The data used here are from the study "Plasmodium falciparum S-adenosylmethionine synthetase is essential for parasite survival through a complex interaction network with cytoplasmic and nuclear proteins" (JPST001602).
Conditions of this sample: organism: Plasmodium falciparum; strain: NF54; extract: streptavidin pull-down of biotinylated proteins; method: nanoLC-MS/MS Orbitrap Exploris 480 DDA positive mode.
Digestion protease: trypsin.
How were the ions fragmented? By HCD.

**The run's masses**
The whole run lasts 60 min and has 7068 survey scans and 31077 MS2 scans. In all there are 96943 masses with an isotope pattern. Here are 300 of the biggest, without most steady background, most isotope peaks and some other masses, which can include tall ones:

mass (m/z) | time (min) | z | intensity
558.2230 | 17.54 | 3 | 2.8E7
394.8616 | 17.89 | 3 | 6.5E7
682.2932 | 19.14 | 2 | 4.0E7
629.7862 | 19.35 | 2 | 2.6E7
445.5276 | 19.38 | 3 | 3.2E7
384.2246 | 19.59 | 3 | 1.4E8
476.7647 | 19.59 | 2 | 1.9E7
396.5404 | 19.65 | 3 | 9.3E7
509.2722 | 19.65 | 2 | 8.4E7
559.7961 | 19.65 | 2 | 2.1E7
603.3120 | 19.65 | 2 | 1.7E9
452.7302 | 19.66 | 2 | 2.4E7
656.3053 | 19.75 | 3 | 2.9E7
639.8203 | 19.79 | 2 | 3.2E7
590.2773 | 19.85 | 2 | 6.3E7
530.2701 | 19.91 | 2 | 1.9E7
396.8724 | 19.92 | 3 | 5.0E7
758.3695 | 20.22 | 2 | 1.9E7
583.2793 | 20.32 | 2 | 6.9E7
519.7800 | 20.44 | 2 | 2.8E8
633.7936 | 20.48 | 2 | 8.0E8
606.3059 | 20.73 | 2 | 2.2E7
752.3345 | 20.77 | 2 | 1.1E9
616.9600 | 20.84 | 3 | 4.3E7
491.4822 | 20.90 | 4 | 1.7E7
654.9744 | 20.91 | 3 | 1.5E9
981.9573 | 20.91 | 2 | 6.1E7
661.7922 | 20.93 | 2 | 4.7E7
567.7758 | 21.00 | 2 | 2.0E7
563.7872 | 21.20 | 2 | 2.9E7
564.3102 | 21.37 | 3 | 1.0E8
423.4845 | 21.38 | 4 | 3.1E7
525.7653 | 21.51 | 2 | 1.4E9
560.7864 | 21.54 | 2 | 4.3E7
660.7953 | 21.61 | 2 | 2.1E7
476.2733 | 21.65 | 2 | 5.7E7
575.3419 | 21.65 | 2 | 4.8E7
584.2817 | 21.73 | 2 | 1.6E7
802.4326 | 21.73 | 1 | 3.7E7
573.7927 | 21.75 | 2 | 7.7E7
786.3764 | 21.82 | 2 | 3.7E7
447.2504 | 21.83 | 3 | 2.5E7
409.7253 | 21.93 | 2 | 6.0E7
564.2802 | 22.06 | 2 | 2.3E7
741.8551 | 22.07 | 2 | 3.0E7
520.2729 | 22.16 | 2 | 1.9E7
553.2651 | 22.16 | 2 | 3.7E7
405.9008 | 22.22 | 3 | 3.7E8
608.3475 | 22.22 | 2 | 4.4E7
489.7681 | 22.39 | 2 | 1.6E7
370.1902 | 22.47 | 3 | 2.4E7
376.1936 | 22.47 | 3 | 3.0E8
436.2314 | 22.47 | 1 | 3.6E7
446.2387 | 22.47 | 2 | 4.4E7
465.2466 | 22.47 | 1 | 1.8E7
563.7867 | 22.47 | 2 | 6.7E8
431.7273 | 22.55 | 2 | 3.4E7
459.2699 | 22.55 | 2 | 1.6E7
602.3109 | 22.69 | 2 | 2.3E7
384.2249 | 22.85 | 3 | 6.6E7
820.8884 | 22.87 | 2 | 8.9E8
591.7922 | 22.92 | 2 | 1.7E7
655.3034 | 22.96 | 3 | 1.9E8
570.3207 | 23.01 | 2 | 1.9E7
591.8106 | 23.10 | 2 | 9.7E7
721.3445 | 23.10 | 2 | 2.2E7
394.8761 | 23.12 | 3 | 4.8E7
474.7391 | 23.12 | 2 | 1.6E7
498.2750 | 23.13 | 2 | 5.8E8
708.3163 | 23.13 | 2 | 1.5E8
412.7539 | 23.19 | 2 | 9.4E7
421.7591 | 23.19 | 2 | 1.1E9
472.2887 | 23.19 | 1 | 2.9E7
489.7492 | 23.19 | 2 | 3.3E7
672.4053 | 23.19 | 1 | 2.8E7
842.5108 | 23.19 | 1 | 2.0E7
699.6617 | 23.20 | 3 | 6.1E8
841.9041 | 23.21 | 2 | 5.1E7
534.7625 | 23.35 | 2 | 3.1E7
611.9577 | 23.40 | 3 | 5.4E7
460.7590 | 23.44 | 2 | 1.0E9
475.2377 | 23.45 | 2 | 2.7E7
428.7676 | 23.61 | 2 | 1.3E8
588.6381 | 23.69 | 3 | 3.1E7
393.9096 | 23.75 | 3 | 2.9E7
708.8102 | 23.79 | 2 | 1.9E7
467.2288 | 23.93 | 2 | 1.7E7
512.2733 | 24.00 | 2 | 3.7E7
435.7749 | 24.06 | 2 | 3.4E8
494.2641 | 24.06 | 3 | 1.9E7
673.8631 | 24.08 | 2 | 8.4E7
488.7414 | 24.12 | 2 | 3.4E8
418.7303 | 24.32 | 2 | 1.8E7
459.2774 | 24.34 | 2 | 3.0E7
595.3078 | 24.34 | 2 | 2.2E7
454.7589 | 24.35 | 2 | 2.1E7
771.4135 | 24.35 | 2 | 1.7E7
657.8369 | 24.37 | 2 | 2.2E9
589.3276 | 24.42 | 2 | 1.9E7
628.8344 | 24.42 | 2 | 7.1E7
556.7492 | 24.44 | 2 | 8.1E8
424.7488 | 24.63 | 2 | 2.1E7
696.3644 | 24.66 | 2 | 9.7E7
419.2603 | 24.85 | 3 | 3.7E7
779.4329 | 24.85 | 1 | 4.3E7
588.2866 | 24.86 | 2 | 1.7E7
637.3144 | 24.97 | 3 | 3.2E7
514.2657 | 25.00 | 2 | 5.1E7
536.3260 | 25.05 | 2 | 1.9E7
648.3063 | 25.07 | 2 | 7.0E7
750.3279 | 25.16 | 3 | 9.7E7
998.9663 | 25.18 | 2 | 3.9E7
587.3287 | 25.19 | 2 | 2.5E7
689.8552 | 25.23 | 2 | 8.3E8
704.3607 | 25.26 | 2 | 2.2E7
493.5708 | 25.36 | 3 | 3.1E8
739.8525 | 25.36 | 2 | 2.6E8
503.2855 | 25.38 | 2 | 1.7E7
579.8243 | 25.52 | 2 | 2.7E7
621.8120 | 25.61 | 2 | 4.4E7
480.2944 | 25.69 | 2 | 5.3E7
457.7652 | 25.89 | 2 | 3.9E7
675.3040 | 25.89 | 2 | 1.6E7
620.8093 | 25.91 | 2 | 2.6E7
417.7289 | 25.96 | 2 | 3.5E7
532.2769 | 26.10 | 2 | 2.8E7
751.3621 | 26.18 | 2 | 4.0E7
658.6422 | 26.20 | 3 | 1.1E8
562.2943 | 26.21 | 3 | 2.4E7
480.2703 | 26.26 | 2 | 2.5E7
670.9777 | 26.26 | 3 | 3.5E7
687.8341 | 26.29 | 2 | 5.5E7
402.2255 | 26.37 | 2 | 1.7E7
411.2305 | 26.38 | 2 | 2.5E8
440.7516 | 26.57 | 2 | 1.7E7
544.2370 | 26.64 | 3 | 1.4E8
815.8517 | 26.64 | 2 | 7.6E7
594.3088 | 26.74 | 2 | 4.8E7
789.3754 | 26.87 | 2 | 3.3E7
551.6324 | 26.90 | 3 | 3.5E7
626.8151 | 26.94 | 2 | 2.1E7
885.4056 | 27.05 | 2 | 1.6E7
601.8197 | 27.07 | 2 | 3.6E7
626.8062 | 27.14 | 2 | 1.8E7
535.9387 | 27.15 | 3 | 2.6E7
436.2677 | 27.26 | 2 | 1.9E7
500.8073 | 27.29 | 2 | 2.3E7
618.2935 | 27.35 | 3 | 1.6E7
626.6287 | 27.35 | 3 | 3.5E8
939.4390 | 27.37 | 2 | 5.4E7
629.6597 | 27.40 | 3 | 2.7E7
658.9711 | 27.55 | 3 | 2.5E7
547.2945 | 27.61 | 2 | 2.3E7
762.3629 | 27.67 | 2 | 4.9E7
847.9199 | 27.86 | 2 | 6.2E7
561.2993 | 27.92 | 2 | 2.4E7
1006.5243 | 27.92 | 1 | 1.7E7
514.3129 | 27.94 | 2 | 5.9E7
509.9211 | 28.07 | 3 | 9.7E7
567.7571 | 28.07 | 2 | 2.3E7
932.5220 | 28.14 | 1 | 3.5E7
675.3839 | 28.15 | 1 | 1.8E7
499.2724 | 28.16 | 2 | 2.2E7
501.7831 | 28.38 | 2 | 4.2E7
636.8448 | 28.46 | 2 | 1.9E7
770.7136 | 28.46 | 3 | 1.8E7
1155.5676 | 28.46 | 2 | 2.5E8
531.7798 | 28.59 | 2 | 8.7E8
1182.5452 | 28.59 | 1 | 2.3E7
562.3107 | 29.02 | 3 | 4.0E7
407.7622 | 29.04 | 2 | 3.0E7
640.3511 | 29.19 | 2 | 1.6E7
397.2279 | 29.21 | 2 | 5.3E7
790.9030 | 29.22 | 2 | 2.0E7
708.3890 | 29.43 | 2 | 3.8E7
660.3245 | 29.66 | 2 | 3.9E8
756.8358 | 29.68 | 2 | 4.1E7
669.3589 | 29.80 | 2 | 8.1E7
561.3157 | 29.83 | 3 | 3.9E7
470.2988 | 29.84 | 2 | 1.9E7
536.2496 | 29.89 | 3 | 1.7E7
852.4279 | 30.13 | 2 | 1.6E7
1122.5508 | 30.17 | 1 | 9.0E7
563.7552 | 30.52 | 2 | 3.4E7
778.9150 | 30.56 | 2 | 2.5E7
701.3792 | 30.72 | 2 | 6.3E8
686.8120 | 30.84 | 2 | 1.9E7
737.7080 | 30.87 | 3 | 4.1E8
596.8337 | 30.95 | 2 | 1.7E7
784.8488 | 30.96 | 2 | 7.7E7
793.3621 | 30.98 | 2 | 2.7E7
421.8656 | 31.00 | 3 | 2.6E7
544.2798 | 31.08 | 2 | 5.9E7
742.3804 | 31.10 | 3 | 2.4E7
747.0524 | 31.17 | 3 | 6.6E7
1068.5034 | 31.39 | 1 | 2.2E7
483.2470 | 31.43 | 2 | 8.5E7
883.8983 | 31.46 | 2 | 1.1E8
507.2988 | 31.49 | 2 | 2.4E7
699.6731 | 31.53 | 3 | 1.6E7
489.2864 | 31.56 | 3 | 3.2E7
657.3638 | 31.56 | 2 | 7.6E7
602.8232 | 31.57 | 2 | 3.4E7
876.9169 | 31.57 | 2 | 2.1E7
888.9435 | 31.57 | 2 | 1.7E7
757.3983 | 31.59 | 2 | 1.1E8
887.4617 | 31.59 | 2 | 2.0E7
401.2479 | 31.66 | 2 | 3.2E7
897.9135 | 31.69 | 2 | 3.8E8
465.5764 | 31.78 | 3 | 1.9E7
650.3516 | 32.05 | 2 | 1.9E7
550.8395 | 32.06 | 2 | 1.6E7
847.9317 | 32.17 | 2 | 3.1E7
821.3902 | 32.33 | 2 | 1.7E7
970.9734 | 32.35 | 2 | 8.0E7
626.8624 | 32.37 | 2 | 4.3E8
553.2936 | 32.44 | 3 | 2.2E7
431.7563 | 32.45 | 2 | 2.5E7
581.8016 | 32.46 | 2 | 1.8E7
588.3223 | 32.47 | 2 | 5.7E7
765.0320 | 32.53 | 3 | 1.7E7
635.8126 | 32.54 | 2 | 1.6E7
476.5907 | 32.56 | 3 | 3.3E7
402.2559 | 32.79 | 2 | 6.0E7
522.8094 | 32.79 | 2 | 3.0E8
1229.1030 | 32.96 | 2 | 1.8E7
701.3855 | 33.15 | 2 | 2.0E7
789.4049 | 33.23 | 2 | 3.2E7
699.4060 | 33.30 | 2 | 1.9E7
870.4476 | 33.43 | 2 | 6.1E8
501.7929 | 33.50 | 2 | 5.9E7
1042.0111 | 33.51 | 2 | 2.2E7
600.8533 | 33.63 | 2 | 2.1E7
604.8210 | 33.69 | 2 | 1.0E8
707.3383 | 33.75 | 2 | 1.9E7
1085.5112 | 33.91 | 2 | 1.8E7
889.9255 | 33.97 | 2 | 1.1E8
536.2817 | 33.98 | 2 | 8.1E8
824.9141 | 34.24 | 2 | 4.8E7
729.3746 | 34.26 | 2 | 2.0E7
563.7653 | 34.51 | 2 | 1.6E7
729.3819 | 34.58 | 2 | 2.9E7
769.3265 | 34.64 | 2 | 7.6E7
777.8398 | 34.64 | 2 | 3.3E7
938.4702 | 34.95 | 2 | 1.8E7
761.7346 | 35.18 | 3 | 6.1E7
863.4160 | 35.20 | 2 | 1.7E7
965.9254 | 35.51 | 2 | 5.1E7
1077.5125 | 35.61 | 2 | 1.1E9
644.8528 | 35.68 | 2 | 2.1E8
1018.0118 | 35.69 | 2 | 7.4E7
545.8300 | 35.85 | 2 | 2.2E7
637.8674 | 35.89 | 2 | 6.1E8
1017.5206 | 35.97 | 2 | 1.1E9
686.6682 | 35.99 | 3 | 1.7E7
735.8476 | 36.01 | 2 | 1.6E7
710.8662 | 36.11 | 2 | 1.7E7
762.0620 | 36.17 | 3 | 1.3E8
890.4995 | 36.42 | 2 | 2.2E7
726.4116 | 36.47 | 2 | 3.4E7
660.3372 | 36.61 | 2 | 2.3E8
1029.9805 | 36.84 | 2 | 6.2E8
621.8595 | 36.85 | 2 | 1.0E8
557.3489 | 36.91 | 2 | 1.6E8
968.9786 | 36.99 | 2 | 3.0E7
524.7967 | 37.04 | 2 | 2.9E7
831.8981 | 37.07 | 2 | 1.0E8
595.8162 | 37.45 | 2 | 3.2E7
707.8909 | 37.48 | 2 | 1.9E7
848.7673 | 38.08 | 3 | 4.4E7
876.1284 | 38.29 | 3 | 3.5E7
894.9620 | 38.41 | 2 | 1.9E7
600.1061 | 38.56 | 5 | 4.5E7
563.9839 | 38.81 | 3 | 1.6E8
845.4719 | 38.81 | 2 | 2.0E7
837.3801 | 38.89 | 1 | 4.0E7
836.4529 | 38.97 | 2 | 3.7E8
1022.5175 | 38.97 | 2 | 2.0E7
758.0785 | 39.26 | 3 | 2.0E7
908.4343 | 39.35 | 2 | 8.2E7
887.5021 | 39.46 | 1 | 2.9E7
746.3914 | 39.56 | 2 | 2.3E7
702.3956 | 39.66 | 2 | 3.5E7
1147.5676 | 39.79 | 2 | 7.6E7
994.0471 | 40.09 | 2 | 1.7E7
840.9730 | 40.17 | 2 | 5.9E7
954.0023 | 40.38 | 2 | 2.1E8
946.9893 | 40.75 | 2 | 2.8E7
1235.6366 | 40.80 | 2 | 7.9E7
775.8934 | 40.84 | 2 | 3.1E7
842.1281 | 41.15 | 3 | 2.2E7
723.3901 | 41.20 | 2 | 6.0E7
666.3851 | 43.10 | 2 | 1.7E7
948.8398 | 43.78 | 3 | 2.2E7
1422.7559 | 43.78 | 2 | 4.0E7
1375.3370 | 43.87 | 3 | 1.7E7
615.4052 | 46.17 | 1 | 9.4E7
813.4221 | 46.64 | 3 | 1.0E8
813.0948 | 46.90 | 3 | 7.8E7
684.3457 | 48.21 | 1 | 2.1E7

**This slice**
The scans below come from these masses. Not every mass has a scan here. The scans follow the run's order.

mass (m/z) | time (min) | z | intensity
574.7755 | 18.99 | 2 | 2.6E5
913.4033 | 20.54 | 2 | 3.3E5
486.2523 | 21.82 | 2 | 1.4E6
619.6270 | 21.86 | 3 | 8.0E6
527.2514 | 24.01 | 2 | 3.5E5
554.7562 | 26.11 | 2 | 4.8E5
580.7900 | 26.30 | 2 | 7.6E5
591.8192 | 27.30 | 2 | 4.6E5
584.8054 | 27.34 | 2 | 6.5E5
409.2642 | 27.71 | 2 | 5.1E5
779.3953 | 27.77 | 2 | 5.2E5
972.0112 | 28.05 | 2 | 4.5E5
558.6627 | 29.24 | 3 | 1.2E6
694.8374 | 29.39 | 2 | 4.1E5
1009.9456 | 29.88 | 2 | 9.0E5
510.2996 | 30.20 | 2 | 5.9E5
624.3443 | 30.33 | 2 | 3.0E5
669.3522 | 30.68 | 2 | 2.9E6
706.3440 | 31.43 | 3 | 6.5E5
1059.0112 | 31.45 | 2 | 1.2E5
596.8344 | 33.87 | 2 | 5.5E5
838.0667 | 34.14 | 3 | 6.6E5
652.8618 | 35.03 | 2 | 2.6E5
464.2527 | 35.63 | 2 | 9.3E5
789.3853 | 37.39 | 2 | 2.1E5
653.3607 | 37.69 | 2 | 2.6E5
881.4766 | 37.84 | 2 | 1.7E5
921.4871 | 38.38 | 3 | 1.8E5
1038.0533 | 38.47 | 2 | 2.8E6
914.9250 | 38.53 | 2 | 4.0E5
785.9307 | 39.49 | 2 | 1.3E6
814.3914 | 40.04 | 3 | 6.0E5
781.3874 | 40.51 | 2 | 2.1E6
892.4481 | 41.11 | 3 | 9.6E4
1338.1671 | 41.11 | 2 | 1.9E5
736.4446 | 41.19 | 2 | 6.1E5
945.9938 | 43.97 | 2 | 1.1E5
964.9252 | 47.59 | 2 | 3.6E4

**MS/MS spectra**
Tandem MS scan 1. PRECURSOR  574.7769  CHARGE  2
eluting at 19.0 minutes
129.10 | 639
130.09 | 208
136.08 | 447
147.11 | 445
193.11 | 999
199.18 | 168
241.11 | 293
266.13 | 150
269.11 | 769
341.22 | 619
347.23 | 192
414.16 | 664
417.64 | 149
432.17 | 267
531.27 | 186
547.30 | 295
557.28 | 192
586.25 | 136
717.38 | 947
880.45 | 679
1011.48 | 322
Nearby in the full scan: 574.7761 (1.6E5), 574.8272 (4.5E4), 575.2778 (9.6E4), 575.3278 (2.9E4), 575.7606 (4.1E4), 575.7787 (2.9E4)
Putative IDs: {"HMYPGTDSLK": "99%"}
Peak annotations: [(147.11, "y1+"), (347.23, "y3+"), (717.38, "y7+"), (880.45, "y8+"), (269.11, "b2+"), (432.17, "b3+"), (129.10, "y1-H2O+"), (130.09, "y1-NH3+"), (414.16, "b3-H2O+"), (241.11, "a2+"), (136.08, "immonium Y")]

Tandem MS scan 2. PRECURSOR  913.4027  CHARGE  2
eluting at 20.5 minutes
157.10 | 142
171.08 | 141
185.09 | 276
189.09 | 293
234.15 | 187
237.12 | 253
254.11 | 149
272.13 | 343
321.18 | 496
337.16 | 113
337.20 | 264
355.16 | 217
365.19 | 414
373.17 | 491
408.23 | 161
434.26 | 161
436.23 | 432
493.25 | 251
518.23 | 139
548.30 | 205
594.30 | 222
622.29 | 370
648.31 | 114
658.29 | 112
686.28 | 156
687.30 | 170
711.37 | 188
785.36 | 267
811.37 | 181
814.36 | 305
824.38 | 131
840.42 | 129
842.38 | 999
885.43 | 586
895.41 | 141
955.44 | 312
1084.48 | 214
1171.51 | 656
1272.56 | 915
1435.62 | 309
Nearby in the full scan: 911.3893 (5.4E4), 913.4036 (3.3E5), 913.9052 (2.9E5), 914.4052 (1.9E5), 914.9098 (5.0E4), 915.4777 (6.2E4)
Putative IDs: {"STTTYTSEDEYNISSK": "99%"}
Peak annotations: [(234.15, "y2+"), (321.18, "y3+"), (434.26, "y4+"), (548.30, "y5+"), (711.37, "y6+"), (840.42, "y7+"), (955.44, "y8+"), (1084.48, "y9+"), (1171.51, "y10+"), (1272.56, "y11+"), (1435.62, "y12+"), (189.09, "b2+"), (171.08, "b2-H2O+"), (272.13, "b3-H2O+"), (373.17, "b4-H2O+")]

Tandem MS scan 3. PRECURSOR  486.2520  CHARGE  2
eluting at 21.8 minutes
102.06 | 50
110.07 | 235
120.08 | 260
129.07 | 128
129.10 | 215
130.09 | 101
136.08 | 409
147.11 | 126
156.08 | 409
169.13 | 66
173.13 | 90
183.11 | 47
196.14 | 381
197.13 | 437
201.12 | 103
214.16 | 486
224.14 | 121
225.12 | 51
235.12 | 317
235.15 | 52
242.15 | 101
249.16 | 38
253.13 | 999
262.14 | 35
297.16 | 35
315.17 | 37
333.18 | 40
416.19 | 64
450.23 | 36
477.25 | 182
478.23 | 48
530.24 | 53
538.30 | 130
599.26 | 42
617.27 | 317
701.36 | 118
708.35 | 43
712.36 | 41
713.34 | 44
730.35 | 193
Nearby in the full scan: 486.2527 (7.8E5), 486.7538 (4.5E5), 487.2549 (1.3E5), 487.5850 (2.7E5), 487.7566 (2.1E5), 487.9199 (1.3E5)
Putative IDs: {"QILSNYPH": "99%"}
Peak annotations: [(156.08, "y1+"), (253.13, "y2+"), (416.19, "y3+"), (530.24, "y4+"), (617.27, "y5+"), (730.35, "y6+"), (242.15, "b2+"), (235.12, "y2-H2O+"), (599.26, "y5-H2O+"), (224.14, "b2-H2O+"), (225.12, "b2-NH3+"), (538.30, "b5-H2O+"), (701.36, "b6-H2O+"), (214.16, "a2+"), (477.25, "p-H2O++"), (173.13, "internal LS-CO"), (183.11, "internal LS-H2O"), (201.12, "internal LS"), (297.16, "internal LSN-H2O"), (315.17, "internal LSN"), (110.07, "immonium H"), (136.08, "immonium Y")]

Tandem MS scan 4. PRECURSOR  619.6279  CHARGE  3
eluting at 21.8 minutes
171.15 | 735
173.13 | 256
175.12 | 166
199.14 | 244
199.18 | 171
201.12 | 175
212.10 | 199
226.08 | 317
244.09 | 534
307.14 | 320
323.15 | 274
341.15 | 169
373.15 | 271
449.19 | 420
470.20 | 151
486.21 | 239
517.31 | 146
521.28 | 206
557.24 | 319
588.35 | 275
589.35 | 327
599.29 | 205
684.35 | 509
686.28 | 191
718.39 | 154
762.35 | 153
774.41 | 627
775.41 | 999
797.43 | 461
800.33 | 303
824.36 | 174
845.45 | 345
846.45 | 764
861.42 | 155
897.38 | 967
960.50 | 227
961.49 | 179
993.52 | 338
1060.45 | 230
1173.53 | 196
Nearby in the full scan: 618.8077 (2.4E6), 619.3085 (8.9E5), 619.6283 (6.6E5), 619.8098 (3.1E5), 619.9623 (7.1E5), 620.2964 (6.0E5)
Putative IDs: {"VVANHYIYPNESYC(cam)K": "99%"}
Peak annotations: [(307.14, "y2+"), (470.20, "y3+"), (557.24, "y4+"), (686.28, "y5+"), (800.33, "y6+"), (897.38, "y7+"), (449.19, "y7++"), (1060.45, "y8+"), (1173.53, "y9+"), (199.14, "b2+"), (521.28, "b5+"), (684.35, "b6+"), (797.43, "b7+"), (960.50, "b8+"), (171.15, "a2+"), (212.10, "internal PN"), (226.08, "internal NE-H2O"), (244.09, "internal NE"), (323.15, "internal ANH"), (341.15, "internal PNE"), (486.21, "internal ANHY")]

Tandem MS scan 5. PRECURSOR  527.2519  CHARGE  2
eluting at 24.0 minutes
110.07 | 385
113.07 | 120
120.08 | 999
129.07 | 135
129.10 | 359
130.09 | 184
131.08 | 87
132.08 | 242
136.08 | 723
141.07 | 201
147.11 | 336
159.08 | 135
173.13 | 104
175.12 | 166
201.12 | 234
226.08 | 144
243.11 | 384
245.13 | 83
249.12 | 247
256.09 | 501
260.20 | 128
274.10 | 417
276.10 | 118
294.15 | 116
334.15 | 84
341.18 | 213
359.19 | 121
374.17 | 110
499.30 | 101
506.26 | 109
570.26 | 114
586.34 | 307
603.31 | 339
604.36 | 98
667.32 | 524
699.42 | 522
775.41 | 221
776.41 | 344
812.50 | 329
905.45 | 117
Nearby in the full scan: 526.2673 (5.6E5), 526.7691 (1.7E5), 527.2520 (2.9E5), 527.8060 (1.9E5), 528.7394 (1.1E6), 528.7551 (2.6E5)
Putative IDs: {"GTDIPFEM(ox)K": "99%"}
Peak annotations: [(147.11, "y1+"), (294.15, "y2+"), (570.26, "y4+"), (667.32, "y5+"), (159.08, "b2+"), (274.10, "b3+"), (129.10, "y1-H2O+"), (130.09, "y1-NH3+"), (359.19, "y3-CH4SO+"), (506.26, "y4-CH4SO+"), (141.07, "b2-H2O+"), (256.09, "b3-H2O+"), (131.08, "a2+"), (120.08, "immonium F")]

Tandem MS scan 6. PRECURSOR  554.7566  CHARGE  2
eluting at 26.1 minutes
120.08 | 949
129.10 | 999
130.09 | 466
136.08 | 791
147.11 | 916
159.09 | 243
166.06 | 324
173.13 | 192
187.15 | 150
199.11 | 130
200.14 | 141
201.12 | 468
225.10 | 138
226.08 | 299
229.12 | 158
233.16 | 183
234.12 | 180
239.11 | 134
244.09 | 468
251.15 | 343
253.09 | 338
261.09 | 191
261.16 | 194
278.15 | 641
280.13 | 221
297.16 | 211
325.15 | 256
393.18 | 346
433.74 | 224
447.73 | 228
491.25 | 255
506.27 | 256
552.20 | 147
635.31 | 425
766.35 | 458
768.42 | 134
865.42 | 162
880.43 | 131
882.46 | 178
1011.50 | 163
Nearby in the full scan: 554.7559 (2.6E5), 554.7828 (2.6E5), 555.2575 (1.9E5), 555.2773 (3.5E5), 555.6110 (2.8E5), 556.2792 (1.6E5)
Putative IDs: {"ENVMEIDMK": "99%"}
Peak annotations: [(147.11, "y1+"), (278.15, "y2+"), (393.18, "y3+"), (506.27, "y4+"), (635.31, "y5+"), (766.35, "y6+"), (865.42, "y7+"), (244.09, "b2+"), (129.10, "y1-H2O+"), (130.09, "y1-NH3+"), (226.08, "b2-H2O+"), (325.15, "b3-H2O+")]

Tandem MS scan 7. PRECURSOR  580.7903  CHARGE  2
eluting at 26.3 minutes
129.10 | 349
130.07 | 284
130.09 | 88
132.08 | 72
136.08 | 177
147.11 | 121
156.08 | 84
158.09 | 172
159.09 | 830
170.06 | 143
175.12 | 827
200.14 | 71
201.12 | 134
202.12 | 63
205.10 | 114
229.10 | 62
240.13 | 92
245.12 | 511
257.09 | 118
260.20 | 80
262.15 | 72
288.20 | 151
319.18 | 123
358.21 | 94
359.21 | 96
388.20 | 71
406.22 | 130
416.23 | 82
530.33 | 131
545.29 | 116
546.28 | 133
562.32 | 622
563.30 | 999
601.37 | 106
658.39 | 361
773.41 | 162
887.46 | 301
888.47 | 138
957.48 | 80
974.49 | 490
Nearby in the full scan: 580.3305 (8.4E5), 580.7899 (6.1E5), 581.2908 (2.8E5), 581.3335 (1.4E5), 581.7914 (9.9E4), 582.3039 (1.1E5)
Putative IDs: {"WSNDGALELR": "99%"}
Peak annotations: [(175.12, "y1+"), (288.20, "y2+"), (530.33, "y4+"), (601.37, "y5+"), (658.39, "y6+"), (773.41, "y7+"), (887.46, "y8+"), (974.49, "y9+"), (158.09, "y1-NH3+"), (159.09, "immonium W")]

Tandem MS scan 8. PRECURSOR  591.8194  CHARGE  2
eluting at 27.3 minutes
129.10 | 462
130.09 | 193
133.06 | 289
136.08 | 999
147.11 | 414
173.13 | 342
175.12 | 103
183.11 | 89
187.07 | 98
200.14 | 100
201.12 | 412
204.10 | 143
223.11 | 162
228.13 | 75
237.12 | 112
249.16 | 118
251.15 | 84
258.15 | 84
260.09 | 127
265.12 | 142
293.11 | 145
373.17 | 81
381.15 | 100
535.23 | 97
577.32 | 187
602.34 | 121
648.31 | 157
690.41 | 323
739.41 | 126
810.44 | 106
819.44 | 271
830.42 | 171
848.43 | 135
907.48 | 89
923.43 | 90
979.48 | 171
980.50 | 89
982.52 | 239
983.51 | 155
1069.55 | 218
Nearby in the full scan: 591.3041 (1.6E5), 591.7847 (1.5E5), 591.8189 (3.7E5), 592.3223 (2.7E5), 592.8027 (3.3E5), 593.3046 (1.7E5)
Putative IDs: {"LSYEISTLEK": "99%"}
Peak annotations: [(147.11, "y1+"), (577.32, "y5+"), (690.41, "y6+"), (819.44, "y7+"), (982.52, "y8+"), (1069.55, "y9+"), (201.12, "b2+"), (907.48, "b8+"), (129.10, "y1-H2O+"), (130.09, "y1-NH3+"), (258.15, "y2-H2O+"), (183.11, "b2-H2O+"), (173.13, "a2+"), (265.12, "internal YE-CO"), (293.11, "internal YE"), (136.08, "immonium Y")]

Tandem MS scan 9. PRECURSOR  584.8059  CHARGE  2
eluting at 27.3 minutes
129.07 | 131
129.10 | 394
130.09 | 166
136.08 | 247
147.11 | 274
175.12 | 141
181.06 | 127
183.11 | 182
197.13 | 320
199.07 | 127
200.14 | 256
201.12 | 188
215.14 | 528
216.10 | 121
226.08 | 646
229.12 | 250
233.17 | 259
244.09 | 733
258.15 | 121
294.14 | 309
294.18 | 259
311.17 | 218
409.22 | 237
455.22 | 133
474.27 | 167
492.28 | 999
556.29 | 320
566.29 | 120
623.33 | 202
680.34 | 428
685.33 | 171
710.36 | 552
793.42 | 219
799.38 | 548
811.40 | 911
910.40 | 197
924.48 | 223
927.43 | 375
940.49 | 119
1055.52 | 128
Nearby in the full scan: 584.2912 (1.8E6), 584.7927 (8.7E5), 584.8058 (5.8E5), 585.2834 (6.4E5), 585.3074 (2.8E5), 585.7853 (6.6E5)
Putative IDs: {"LDFINYQQK": "99%"}
Peak annotations: [(147.11, "y1+"), (566.29, "y4+"), (680.34, "y5+"), (793.42, "y6+"), (940.49, "y7+"), (1055.52, "y8+"), (229.12, "b2+"), (129.10, "y1-H2O+"), (130.09, "y1-NH3+"), (258.15, "y2-NH3+"), (201.12, "a2+"), (136.08, "immonium Y")]

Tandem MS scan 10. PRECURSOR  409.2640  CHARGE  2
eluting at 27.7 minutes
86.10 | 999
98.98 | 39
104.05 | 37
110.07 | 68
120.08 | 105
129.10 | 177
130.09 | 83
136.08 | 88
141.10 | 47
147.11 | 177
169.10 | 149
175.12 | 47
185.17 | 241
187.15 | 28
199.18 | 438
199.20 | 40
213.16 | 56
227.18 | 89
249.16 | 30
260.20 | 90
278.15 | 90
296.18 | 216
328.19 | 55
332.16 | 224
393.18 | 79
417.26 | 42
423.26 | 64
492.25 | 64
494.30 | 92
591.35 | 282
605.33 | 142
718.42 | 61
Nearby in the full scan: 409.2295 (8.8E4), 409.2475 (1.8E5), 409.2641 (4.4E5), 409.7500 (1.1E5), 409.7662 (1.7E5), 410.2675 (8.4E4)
Putative IDs: {"LLPAYLK": "99%"}
Peak annotations: [(147.11, "y1+"), (260.20, "y2+"), (423.26, "y3+"), (494.30, "y4+"), (591.35, "y5+"), (296.18, "y5++"), (227.18, "b2+"), (129.10, "y1-H2O+"), (130.09, "y1-NH3+"), (199.18, "a2+"), (141.10, "internal PA-CO"), (169.10, "internal PA"), (332.16, "internal PAY"), (86.10, "immonium L/I"), (136.08, "immonium Y")]

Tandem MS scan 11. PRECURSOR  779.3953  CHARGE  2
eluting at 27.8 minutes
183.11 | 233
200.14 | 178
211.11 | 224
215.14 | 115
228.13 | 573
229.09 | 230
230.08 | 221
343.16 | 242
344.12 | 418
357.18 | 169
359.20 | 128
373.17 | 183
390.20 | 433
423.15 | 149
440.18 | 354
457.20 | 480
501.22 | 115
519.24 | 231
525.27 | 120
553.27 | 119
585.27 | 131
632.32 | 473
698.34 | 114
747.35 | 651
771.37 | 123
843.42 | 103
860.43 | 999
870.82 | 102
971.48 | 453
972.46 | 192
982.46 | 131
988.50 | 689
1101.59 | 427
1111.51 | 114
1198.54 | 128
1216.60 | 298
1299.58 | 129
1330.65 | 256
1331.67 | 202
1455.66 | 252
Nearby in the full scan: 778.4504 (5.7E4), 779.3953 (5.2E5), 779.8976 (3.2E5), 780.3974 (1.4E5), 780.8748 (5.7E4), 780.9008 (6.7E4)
Putative IDs: {"INNDLQLDLENEK": "99%"}
Peak annotations: [(390.20, "y3+"), (519.24, "y4+"), (632.32, "y5+"), (747.35, "y6+"), (860.43, "y7+"), (988.50, "y8+"), (1101.59, "y9+"), (1216.60, "y10+"), (1330.65, "y11+"), (228.13, "b2+"), (457.20, "b4+"), (698.34, "b6+"), (373.17, "y3-NH3+"), (501.22, "y4-H2O+"), (971.48, "y8-NH3+"), (211.11, "b2-NH3+"), (440.18, "b4-NH3+"), (553.27, "b5-NH3+"), (200.14, "a2+"), (229.09, "internal NN"), (230.08, "internal ND"), (343.16, "internal NDL"), (344.12, "internal NND"), (357.18, "internal DLQ")]

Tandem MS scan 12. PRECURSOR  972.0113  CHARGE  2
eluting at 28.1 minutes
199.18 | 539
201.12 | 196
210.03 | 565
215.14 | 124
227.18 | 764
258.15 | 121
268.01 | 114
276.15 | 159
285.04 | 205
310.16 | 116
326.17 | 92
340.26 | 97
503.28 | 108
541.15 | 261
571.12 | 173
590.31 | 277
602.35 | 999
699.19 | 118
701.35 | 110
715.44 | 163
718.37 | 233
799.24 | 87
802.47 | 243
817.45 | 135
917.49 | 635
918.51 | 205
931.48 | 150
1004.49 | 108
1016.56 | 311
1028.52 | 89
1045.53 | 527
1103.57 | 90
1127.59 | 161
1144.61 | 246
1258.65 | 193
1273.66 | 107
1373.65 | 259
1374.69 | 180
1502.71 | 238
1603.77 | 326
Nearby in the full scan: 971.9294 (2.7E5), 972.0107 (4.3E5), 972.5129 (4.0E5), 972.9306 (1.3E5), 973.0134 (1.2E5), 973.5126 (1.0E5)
Putative IDs: {"ILLTEDNVNNVQSNIEK": "99%"}
Peak annotations: [(276.15, "y2+"), (503.28, "y4+"), (590.31, "y5+"), (718.37, "y6+"), (817.45, "y7+"), (931.48, "y8+"), (1045.53, "y9+"), (1144.61, "y10+"), (1258.65, "y11+"), (1373.65, "y12+"), (1502.71, "y13+"), (1603.77, "y14+"), (227.18, "b2+"), (340.26, "b3+"), (258.15, "y2-H2O+"), (701.35, "y6-NH3+"), (1028.52, "y9-NH3+"), (1127.59, "y10-NH3+"), (199.18, "a2+"), (215.14, "internal LT")]

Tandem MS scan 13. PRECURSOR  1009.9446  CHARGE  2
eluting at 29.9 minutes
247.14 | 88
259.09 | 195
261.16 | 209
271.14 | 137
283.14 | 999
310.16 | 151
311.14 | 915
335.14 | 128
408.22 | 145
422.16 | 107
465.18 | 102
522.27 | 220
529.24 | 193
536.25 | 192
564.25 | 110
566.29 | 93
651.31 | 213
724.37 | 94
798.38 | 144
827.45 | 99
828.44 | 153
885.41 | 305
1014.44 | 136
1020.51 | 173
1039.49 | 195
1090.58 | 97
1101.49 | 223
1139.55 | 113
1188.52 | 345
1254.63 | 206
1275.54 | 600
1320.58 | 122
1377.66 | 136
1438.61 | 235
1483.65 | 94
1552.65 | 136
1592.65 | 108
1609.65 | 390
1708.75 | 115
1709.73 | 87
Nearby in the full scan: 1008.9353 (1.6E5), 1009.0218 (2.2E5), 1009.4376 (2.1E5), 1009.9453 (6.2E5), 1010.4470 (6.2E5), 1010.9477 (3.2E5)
Putative IDs: {"YFVGNYSSSESFENFNK": "99%"}
Peak annotations: [(261.16, "y2+"), (408.22, "y3+"), (522.27, "y4+"), (651.31, "y5+"), (798.38, "y6+"), (885.41, "y7+"), (1014.44, "y8+"), (1101.49, "y9+"), (1188.52, "y10+"), (1275.54, "y11+"), (1438.61, "y12+"), (1552.65, "y13+"), (1609.65, "y14+"), (1708.75, "y15+"), (311.14, "b2+"), (1592.65, "y14-NH3+"), (564.25, "b5-NH3+"), (283.14, "a2+"), (247.14, "internal FV"), (271.14, "internal VGN"), (335.14, "internal GNY")]

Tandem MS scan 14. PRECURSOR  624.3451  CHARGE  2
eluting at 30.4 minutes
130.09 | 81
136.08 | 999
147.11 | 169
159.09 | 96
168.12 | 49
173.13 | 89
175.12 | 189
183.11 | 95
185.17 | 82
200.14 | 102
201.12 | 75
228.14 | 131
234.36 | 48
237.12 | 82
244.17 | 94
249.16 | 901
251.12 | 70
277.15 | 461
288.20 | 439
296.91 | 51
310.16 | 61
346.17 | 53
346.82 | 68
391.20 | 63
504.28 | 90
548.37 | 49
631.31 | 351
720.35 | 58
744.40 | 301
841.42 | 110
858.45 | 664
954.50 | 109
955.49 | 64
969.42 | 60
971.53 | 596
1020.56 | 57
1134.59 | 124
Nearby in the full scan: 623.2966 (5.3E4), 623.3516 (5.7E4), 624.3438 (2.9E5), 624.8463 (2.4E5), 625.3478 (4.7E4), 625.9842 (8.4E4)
Putative IDs: {"LYLNINNDIR": "99%"}
Peak annotations: [(175.12, "y1+"), (288.20, "y2+"), (631.31, "y5+"), (744.40, "y6+"), (858.45, "y7+"), (971.53, "y8+"), (1134.59, "y9+"), (277.15, "b2+"), (504.28, "b4+"), (841.42, "y7-NH3+"), (954.50, "y8-NH3+"), (249.16, "a2+"), (200.14, "internal LN-CO"), (228.14, "internal LN"), (136.08, "immonium Y")]

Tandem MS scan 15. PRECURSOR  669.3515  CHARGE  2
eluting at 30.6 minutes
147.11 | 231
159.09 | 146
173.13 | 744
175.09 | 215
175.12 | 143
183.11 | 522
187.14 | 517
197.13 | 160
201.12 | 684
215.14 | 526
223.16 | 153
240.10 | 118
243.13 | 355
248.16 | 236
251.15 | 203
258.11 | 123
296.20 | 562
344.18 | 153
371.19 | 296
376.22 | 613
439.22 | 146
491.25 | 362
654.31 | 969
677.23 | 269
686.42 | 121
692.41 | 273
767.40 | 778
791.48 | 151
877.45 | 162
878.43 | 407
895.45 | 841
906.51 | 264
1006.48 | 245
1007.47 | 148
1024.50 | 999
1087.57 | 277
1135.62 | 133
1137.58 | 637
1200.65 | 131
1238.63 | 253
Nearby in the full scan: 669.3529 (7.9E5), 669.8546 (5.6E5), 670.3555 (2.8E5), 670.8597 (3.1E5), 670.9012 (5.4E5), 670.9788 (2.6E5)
Putative IDs: {"VTLEQLYN(deam)GATK": "99%"}
Peak annotations: [(147.11, "y1+"), (248.16, "y2+"), (376.22, "y4+"), (491.25, "y5+"), (654.31, "y6+"), (767.40, "y7+"), (895.45, "y8+"), (1024.50, "y9+"), (1137.58, "y10+"), (1238.63, "y11+"), (201.12, "b2+"), (877.45, "y8-H2O+"), (878.43, "y8-NH3+"), (439.22, "y8-H2O++"), (1006.48, "y9-H2O+"), (1007.47, "y9-NH3+"), (183.11, "b2-H2O+"), (296.20, "b3-H2O+"), (173.13, "a2+"), (187.14, "internal TL-CO"), (197.13, "internal TL-H2O"), (215.14, "internal TL"), (240.10, "internal EQ-H2O"), (243.13, "internal LE"), (258.11, "internal EQ"), (344.18, "internal TLE"), (371.19, "internal LEQ")]

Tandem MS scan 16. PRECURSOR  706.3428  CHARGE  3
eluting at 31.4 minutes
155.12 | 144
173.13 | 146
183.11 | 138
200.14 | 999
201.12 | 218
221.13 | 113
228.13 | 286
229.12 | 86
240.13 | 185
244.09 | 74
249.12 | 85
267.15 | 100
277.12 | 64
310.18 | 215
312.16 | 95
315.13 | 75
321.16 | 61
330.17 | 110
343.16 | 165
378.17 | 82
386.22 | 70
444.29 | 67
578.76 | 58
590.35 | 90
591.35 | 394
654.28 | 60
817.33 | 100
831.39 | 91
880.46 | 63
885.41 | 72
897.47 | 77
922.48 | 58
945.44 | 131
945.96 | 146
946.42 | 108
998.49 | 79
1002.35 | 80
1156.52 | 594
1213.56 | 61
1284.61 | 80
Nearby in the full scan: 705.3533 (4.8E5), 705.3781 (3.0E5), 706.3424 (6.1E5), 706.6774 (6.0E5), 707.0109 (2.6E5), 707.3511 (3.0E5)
Putative IDs: {"NIDITFEKPLEYNDDYK": "99%"}
Peak annotations: [(310.18, "y2+"), (654.28, "y5+"), (817.33, "y6+"), (1156.52, "y9+"), (578.76, "y9++"), (1284.61, "y10+"), (831.39, "y13++"), (945.44, "y15++"), (228.13, "b2+"), (343.16, "b3+"), (200.14, "a2+"), (201.12, "internal ID-CO"), (221.13, "internal TF-CO"), (229.12, "internal ID"), (249.12, "internal TF"), (277.12, "internal FE"), (312.16, "internal DIT-H2O"), (330.17, "internal DIT"), (378.17, "internal TFE")]

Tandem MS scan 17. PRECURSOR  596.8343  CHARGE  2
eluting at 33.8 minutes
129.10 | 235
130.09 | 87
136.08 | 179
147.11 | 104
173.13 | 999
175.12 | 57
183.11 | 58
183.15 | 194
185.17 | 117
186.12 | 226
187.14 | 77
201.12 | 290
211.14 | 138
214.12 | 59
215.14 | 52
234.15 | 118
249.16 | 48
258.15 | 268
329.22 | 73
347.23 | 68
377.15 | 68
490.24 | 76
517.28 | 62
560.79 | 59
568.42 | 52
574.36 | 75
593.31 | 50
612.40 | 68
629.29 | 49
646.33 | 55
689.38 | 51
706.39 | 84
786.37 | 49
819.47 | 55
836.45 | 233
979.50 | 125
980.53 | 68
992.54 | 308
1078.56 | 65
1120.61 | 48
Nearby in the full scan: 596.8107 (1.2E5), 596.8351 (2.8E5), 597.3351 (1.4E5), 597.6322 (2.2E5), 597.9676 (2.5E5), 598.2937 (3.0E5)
Putative IDs: {"SIGVFDNIISK": "99%"}
Peak annotations: [(147.11, "y1+"), (234.15, "y2+"), (347.23, "y3+"), (574.36, "y5+"), (689.38, "y6+"), (836.45, "y7+"), (992.54, "y9+"), (201.12, "b2+"), (258.15, "b3+"), (129.10, "y1-H2O+"), (130.09, "y1-NH3+"), (329.22, "y3-H2O+"), (183.11, "b2-H2O+"), (173.13, "a2+"), (377.15, "internal FDN")]

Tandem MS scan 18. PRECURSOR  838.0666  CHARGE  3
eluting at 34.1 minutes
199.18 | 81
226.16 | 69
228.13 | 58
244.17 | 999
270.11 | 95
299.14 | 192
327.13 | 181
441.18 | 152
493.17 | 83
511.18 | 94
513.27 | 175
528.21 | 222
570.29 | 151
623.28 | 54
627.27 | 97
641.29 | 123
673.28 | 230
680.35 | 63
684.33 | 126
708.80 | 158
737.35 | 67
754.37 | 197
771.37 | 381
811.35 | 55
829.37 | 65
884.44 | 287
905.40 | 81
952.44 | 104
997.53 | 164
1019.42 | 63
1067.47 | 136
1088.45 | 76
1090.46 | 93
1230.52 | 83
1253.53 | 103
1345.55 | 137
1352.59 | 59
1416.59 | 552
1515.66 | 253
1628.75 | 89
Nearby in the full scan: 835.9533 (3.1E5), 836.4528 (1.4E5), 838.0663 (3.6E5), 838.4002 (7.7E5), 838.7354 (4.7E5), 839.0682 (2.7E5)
Putative IDs: {"YYNFNHIDYDAVLLSNGPGDPK": "99%"}
Peak annotations: [(244.17, "y2+"), (513.27, "y5+"), (570.29, "y6+"), (684.33, "y7+"), (771.37, "y8+"), (884.44, "y9+"), (997.53, "y10+"), (327.13, "b2+"), (441.18, "b3+"), (952.44, "b7+"), (1067.47, "b8+"), (1230.52, "b9+"), (1345.55, "b10+"), (673.28, "b10++"), (1416.59, "b11+"), (708.80, "b11++"), (1515.66, "b12+"), (1628.75, "b13+"), (226.16, "y2-H2O+"), (299.14, "a2+"), (270.11, "internal PGD")]

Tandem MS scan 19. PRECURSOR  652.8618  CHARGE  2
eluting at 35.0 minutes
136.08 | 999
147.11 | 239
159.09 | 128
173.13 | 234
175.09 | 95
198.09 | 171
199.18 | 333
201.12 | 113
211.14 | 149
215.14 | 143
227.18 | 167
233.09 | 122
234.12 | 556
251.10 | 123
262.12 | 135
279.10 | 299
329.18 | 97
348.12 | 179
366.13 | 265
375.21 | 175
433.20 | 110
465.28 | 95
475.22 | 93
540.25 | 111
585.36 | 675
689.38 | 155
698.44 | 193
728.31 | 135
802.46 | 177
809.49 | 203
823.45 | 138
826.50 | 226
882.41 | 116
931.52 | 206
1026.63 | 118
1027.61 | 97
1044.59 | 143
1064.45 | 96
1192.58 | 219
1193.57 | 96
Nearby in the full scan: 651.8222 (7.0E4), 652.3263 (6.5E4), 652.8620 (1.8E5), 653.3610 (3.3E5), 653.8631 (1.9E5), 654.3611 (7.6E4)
Putative IDs: {"YDSIQLPIIDK": "99%"}
Peak annotations: [(147.11, "y1+"), (585.36, "y5+"), (698.44, "y6+"), (826.50, "y7+"), (1026.63, "y9+"), (279.10, "b2+"), (366.13, "b3+"), (809.49, "y7-NH3+"), (348.12, "b3-H2O+"), (251.10, "a2+"), (173.13, "internal SI-CO"), (199.18, "internal II-CO"), (201.12, "internal SI"), (211.14, "internal LP"), (227.18, "internal II"), (329.18, "internal SIQ"), (136.08, "immonium Y")]

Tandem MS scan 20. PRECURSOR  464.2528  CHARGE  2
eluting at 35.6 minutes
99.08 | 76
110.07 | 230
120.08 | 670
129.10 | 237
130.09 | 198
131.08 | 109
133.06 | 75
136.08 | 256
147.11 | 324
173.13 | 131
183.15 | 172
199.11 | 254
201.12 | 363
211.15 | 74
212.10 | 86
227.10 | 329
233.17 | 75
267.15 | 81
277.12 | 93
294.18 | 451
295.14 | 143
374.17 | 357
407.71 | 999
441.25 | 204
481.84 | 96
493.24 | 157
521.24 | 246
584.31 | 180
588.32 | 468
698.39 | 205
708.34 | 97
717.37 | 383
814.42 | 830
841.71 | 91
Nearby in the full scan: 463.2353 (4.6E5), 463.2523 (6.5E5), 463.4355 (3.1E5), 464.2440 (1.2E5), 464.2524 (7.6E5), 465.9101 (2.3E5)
Putative IDs: {"IPEFFFK": "99%"}
Peak annotations: [(147.11, "y1+"), (294.18, "y2+"), (441.25, "y3+"), (588.32, "y4+"), (717.37, "y5+"), (814.42, "y6+"), (407.71, "y6++"), (211.15, "b2+"), (129.10, "y1-H2O+"), (130.09, "y1-NH3+"), (183.15, "a2+"), (199.11, "internal PE-CO"), (227.10, "internal PE"), (267.15, "internal FF-CO"), (277.12, "internal EF"), (295.14, "internal FF"), (374.17, "internal PEF"), (521.24, "internal PEFF"), (120.08, "immonium F")]

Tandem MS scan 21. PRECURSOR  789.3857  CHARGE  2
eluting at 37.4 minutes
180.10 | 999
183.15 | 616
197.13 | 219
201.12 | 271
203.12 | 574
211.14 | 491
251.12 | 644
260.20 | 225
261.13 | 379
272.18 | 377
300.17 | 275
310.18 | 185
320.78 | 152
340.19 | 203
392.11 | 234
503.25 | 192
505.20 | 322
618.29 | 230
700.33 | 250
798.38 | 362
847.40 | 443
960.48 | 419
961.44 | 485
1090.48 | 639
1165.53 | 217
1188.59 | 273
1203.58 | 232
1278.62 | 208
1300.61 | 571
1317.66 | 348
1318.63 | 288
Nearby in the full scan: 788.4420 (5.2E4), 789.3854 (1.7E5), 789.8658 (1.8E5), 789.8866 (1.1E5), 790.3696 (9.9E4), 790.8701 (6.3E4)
Putative IDs: {"IM(ox)EDILFFENYK": "99%"}
Peak annotations: [(310.18, "y2+"), (700.33, "y5+"), (847.40, "y6+"), (960.48, "y7+"), (1188.59, "y9+"), (1317.66, "y10+"), (261.13, "b2+"), (505.20, "b4+"), (618.29, "b5+"), (1300.61, "y10-NH3+"), (197.13, "b2-CH4SO+"), (392.11, "internal M(ox)ED")]

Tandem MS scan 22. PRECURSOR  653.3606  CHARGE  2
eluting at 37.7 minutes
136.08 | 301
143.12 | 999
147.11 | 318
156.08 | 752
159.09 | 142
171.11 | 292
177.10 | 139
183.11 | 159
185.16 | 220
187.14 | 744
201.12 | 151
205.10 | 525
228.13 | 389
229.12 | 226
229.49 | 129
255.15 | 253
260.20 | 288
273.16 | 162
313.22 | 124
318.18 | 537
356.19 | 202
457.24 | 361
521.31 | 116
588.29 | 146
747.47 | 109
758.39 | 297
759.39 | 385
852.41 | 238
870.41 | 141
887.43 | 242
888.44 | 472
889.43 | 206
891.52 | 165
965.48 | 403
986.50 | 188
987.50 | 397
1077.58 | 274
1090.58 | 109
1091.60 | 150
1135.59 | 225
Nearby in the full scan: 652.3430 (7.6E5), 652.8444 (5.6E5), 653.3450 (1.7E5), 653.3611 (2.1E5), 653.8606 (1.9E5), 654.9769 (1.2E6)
Putative IDs: {"GIGILNEFSDIK": "80%", "something unlisted": "20%"}
Peak annotations: [(147.11, "y1+"), (260.20, "y2+"), (852.41, "y7+"), (1135.59, "y10+"), (171.11, "b2+"), (228.13, "b3+"), (143.12, "a2+")]

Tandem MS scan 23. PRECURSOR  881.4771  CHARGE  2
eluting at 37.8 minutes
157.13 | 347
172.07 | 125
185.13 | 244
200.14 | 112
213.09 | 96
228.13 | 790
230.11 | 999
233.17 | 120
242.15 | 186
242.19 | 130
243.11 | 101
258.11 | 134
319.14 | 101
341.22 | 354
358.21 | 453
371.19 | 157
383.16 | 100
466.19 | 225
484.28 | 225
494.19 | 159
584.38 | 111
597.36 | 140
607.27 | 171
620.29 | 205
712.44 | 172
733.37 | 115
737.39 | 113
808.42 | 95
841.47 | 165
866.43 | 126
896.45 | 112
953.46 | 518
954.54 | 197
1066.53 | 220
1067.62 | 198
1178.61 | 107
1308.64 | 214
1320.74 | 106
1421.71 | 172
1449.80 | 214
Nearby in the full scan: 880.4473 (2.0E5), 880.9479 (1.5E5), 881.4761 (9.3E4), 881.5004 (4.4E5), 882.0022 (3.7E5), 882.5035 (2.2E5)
Putative IDs: {"INLLNQIGYITNEEK": "99%"}
Peak annotations: [(620.29, "y5+"), (733.37, "y6+"), (896.45, "y7+"), (953.46, "y8+"), (1066.53, "y9+"), (1308.64, "y11+"), (1421.71, "y12+"), (228.13, "b2+"), (341.22, "b3+"), (200.14, "a2+")]

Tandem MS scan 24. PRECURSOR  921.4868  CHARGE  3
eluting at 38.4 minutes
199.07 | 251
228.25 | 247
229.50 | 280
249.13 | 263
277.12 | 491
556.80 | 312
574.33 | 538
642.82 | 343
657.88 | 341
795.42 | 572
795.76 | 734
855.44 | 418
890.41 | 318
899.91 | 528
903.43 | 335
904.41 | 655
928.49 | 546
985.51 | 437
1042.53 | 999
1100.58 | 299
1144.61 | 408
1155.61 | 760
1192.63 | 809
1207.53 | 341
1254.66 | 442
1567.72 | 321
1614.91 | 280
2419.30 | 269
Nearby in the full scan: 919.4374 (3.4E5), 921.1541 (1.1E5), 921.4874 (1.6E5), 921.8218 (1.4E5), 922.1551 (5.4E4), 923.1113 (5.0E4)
Putative IDs: no peptide assigned

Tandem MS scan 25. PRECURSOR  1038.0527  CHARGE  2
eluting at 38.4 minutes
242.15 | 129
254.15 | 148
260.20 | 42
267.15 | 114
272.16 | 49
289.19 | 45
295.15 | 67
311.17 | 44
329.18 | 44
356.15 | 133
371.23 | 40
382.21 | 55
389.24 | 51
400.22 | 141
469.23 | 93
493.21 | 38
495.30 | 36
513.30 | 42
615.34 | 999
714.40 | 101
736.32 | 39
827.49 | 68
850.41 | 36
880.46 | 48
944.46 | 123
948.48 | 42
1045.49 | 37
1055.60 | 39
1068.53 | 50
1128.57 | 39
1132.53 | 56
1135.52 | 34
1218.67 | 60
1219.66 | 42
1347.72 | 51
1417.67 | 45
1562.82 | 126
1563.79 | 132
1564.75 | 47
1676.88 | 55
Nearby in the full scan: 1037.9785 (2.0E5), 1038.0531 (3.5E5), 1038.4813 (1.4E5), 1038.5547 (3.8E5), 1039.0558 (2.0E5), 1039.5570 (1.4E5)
Putative IDs: {"ASIQISQEYDILVPEELK": "99%"}
Peak annotations: [(260.20, "y2+"), (389.24, "y3+"), (615.34, "y5+"), (714.40, "y6+"), (827.49, "y7+"), (1055.60, "y9+"), (1218.67, "y10+"), (1347.72, "y11+"), (1562.82, "y13+"), (272.16, "b3+"), (400.22, "b4+"), (513.30, "b5+"), (1135.52, "b10+"), (371.23, "y3-H2O+"), (254.15, "b3-H2O+"), (382.21, "b4-H2O+"), (495.30, "b5-H2O+"), (242.15, "internal IQ"), (311.17, "internal SIQ-H2O"), (329.18, "internal SIQ"), (356.15, "internal PEE"), (469.23, "internal PEEL")]

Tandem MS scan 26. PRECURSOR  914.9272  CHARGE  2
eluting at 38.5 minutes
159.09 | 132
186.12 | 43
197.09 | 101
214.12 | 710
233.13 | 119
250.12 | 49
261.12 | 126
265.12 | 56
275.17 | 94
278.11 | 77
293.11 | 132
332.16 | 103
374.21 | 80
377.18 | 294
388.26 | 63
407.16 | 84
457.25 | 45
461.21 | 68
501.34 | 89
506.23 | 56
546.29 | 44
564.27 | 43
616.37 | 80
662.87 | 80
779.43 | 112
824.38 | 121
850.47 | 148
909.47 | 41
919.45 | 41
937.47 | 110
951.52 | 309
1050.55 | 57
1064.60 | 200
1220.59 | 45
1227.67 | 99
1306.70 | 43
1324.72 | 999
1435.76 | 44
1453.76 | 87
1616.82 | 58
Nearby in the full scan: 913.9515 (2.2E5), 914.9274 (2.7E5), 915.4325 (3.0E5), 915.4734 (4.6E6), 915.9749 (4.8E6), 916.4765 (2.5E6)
Putative IDs: {"FSWSTADTMLENLGEK": "60%", "something unlisted": "40%"}
Peak annotations: [(1220.59, "y11+"), (159.09, "immonium W")]
Probable co-eluting peptide: VNYEPYLTAYDLIGAK [z=2] - b2+ 214.12, y3+ 275.17, b3+ 377.18, y4+ 388.26, y5+ 501.34, b4+ 506.23, y6+ 616.37, y7+ 779.43, y8+ 850.47, y9+ 951.52, y10+ 1064.60, y11+ 1227.67, y12+ 1324.72, y13+ 1453.76, y14+ 1616.82

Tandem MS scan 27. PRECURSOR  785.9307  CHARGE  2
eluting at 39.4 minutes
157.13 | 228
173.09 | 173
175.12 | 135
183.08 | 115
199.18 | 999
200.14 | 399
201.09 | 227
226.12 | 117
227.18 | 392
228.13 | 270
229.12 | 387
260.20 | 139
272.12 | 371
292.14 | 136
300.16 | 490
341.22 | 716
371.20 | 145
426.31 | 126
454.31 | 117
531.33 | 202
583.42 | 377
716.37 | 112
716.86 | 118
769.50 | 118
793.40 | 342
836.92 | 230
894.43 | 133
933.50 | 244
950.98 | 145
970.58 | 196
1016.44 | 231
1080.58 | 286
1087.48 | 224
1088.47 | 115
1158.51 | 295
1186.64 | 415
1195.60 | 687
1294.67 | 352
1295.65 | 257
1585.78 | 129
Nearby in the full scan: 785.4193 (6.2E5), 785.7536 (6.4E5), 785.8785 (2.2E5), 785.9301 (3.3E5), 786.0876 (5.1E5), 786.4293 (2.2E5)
Putative IDs: {"EAAIDTSNWPLLLK": "99%"}
Peak annotations: [(260.20, "y2+"), (583.42, "y5+"), (769.50, "y6+"), (970.58, "y8+"), (1186.64, "y10+"), (201.09, "b2+"), (272.12, "b3+"), (183.08, "b2-H2O+"), (173.09, "a2+")]
Probable co-eluting peptide: IDALAAWEDFYEK [z=2] - b2+ 229.12, b3+ 300.16, y7+ 1016.44, y8+ 1087.48, y9+ 1158.51

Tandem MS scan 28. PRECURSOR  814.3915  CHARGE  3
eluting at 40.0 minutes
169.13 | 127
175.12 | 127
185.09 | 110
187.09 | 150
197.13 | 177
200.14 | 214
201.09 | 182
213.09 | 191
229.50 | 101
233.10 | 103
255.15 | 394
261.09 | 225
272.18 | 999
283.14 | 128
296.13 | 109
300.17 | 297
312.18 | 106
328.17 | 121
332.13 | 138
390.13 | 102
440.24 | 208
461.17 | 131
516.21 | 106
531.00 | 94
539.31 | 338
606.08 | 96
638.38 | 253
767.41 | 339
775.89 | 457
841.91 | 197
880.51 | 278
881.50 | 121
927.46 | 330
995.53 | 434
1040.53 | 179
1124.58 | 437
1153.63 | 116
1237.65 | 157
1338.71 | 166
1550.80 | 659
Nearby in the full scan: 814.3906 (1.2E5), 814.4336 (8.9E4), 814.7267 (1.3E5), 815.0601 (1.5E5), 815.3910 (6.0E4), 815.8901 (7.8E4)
Putative IDs: {"WLAEMEMPDTLEDLEVVQHR": "99%"}
Peak annotations: [(175.12, "y1+"), (312.18, "y2+"), (440.24, "y3+"), (539.31, "y4+"), (638.38, "y5+"), (767.41, "y6+"), (880.51, "y7+"), (995.53, "y8+"), (1124.58, "y9+"), (1237.65, "y10+"), (1338.71, "y11+"), (1550.80, "y13+"), (775.89, "y13++"), (300.17, "b2+"), (272.18, "a2+"), (185.09, "internal PD-CO"), (201.09, "internal AE"), (213.09, "internal PD"), (233.10, "internal EM-CO"), (261.09, "internal EM"), (332.13, "internal AEM"), (390.13, "internal EME"), (461.17, "internal AEME")]

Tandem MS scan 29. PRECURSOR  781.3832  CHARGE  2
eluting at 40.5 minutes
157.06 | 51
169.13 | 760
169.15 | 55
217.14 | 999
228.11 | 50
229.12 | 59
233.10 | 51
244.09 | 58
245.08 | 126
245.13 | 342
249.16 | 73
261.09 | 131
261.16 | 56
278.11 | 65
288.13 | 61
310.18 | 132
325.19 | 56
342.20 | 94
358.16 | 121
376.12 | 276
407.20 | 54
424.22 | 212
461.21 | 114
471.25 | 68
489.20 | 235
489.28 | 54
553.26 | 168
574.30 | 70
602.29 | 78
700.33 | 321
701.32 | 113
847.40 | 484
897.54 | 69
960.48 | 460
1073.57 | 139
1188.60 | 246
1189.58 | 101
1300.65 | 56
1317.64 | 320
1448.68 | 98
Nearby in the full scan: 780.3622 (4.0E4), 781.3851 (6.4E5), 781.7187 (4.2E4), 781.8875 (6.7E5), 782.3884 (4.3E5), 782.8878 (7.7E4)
Compared with scan 21, the neutral mass is about 16.01 Da lighter. Shared peaks include scan 21's y2+, y5+, y6+, y7+, y9+ and y10+. Moved by the same mass: scan 21's b4+ to 489.20, b5+ to 602.29.
Putative IDs: {"IMEDILFFENYK": "99%"}
Peak annotations: [(310.18, "y2+"), (424.22, "y3+"), (553.26, "y4+"), (700.33, "y5+"), (847.40, "y6+"), (960.48, "y7+"), (1073.57, "y8+"), (1188.60, "y9+"), (1317.64, "y10+"), (1448.68, "y11+"), (245.13, "b2+"), (489.20, "b4+"), (602.29, "b5+"), (407.20, "y3-NH3+"), (217.14, "a2+"), (461.21, "a4+"), (229.12, "internal DI"), (233.10, "internal ME-CO"), (244.09, "internal EN"), (245.08, "internal ED"), (261.09, "internal ME"), (261.16, "internal LF"), (278.11, "internal NY"), (342.20, "internal DIL"), (358.16, "internal EDI"), (376.12, "internal MED")]

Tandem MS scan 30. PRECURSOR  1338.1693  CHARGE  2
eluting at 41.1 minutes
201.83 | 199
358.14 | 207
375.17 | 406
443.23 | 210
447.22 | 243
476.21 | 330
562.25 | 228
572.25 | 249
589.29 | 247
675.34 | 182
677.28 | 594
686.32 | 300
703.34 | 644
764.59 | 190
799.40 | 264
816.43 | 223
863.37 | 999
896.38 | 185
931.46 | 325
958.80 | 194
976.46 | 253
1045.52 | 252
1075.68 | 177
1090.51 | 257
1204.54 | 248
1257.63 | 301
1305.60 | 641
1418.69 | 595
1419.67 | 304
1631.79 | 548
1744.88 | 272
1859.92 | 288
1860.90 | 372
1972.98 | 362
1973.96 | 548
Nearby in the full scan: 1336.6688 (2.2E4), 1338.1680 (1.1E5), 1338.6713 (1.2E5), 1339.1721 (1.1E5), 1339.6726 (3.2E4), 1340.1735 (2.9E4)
Putative IDs: {"NPYTNILDINVITNNISVDDNADK": "99%"}
Peak annotations: [(447.22, "y4+"), (562.25, "y5+"), (677.28, "y6+"), (863.37, "y8+"), (976.46, "y9+"), (1090.51, "y10+"), (1204.54, "y11+"), (1305.60, "y12+"), (1418.69, "y13+"), (1631.79, "y15+"), (1744.88, "y16+"), (1859.92, "y17+"), (1972.98, "y18+"), (375.17, "b3+"), (476.21, "b4+"), (703.34, "b6+"), (816.43, "b7+"), (931.46, "b8+"), (358.14, "b3-NH3+"), (572.25, "b5-H2O+"), (686.32, "b6-NH3+"), (799.40, "b7-NH3+")]

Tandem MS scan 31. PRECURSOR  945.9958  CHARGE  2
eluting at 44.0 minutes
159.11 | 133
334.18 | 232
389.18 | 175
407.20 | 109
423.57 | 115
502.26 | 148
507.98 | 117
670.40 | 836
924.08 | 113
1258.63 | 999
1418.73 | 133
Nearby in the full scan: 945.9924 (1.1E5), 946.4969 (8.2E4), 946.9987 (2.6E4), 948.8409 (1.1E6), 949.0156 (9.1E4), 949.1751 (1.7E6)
Putative IDs: unassigned

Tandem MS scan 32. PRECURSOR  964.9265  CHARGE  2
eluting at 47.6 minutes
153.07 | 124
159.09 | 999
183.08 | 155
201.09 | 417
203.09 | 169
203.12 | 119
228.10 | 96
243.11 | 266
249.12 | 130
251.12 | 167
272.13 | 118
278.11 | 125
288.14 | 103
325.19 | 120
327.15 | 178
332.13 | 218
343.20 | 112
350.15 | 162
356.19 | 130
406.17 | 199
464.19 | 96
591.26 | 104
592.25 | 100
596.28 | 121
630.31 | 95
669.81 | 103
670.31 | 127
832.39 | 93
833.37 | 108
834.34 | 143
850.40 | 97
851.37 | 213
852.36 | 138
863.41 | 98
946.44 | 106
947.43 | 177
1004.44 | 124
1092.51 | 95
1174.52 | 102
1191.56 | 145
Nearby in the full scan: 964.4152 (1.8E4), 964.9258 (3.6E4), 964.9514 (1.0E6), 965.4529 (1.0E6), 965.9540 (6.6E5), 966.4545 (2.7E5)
Putative IDs: no peptide assigned

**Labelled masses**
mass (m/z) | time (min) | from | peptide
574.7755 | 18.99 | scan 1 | HMYPGTDSLK
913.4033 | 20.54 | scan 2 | STTTYTSEDEYNISSK
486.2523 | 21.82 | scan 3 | QILSNYPH
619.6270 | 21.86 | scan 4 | VVANHYIYPNESYC(cam)K
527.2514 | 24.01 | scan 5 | GTDIPFEM(ox)K
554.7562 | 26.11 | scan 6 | ENVMEIDMK
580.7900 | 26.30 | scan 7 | WSNDGALELR
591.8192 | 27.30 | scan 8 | LSYEISTLEK
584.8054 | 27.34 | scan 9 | LDFINYQQK
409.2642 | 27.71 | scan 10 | LLPAYLK
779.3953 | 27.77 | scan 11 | INNDLQLDLENEK
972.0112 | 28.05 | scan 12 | ILLTEDNVNNVQSNIEK
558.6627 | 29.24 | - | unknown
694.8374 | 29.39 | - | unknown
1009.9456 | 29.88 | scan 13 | YFVGNYSSSESFENFNK
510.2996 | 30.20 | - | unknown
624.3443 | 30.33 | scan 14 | LYLNINNDIR
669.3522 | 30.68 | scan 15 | VTLEQLYN(deam)GATK
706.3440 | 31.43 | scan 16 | NIDITFEKPLEYNDDYK
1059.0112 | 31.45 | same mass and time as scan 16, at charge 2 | NIDITFEKPLEYNDDYK
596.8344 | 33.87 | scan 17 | SIGVFDNIISK
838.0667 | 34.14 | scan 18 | YYNFNHIDYDAVLLSNGPGDPK
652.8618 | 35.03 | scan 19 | YDSIQLPIIDK
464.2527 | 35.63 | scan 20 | IPEFFFK
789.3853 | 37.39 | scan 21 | IM(ox)EDILFFENYK
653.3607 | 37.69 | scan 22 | GIGILNEFSDIK (uncertain)
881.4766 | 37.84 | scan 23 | INLLNQIGYITNEEK
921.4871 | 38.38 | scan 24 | unknown
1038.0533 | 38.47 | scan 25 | ASIQISQEYDILVPEELK
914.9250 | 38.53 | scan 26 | FSWSTADTMLENLGEK (uncertain)
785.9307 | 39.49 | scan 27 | EAAIDTSNWPLLLK
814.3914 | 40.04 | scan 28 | WLAEMEMPDTLEDLEVVQHR
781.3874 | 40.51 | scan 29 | IMEDILFFENYK
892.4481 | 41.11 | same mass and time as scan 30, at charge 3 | NPYTNILDINVITNNISVDDNADK
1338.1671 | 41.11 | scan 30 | NPYTNILDINVITNNISVDDNADK
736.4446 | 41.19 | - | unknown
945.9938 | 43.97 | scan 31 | unknown
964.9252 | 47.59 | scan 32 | unknown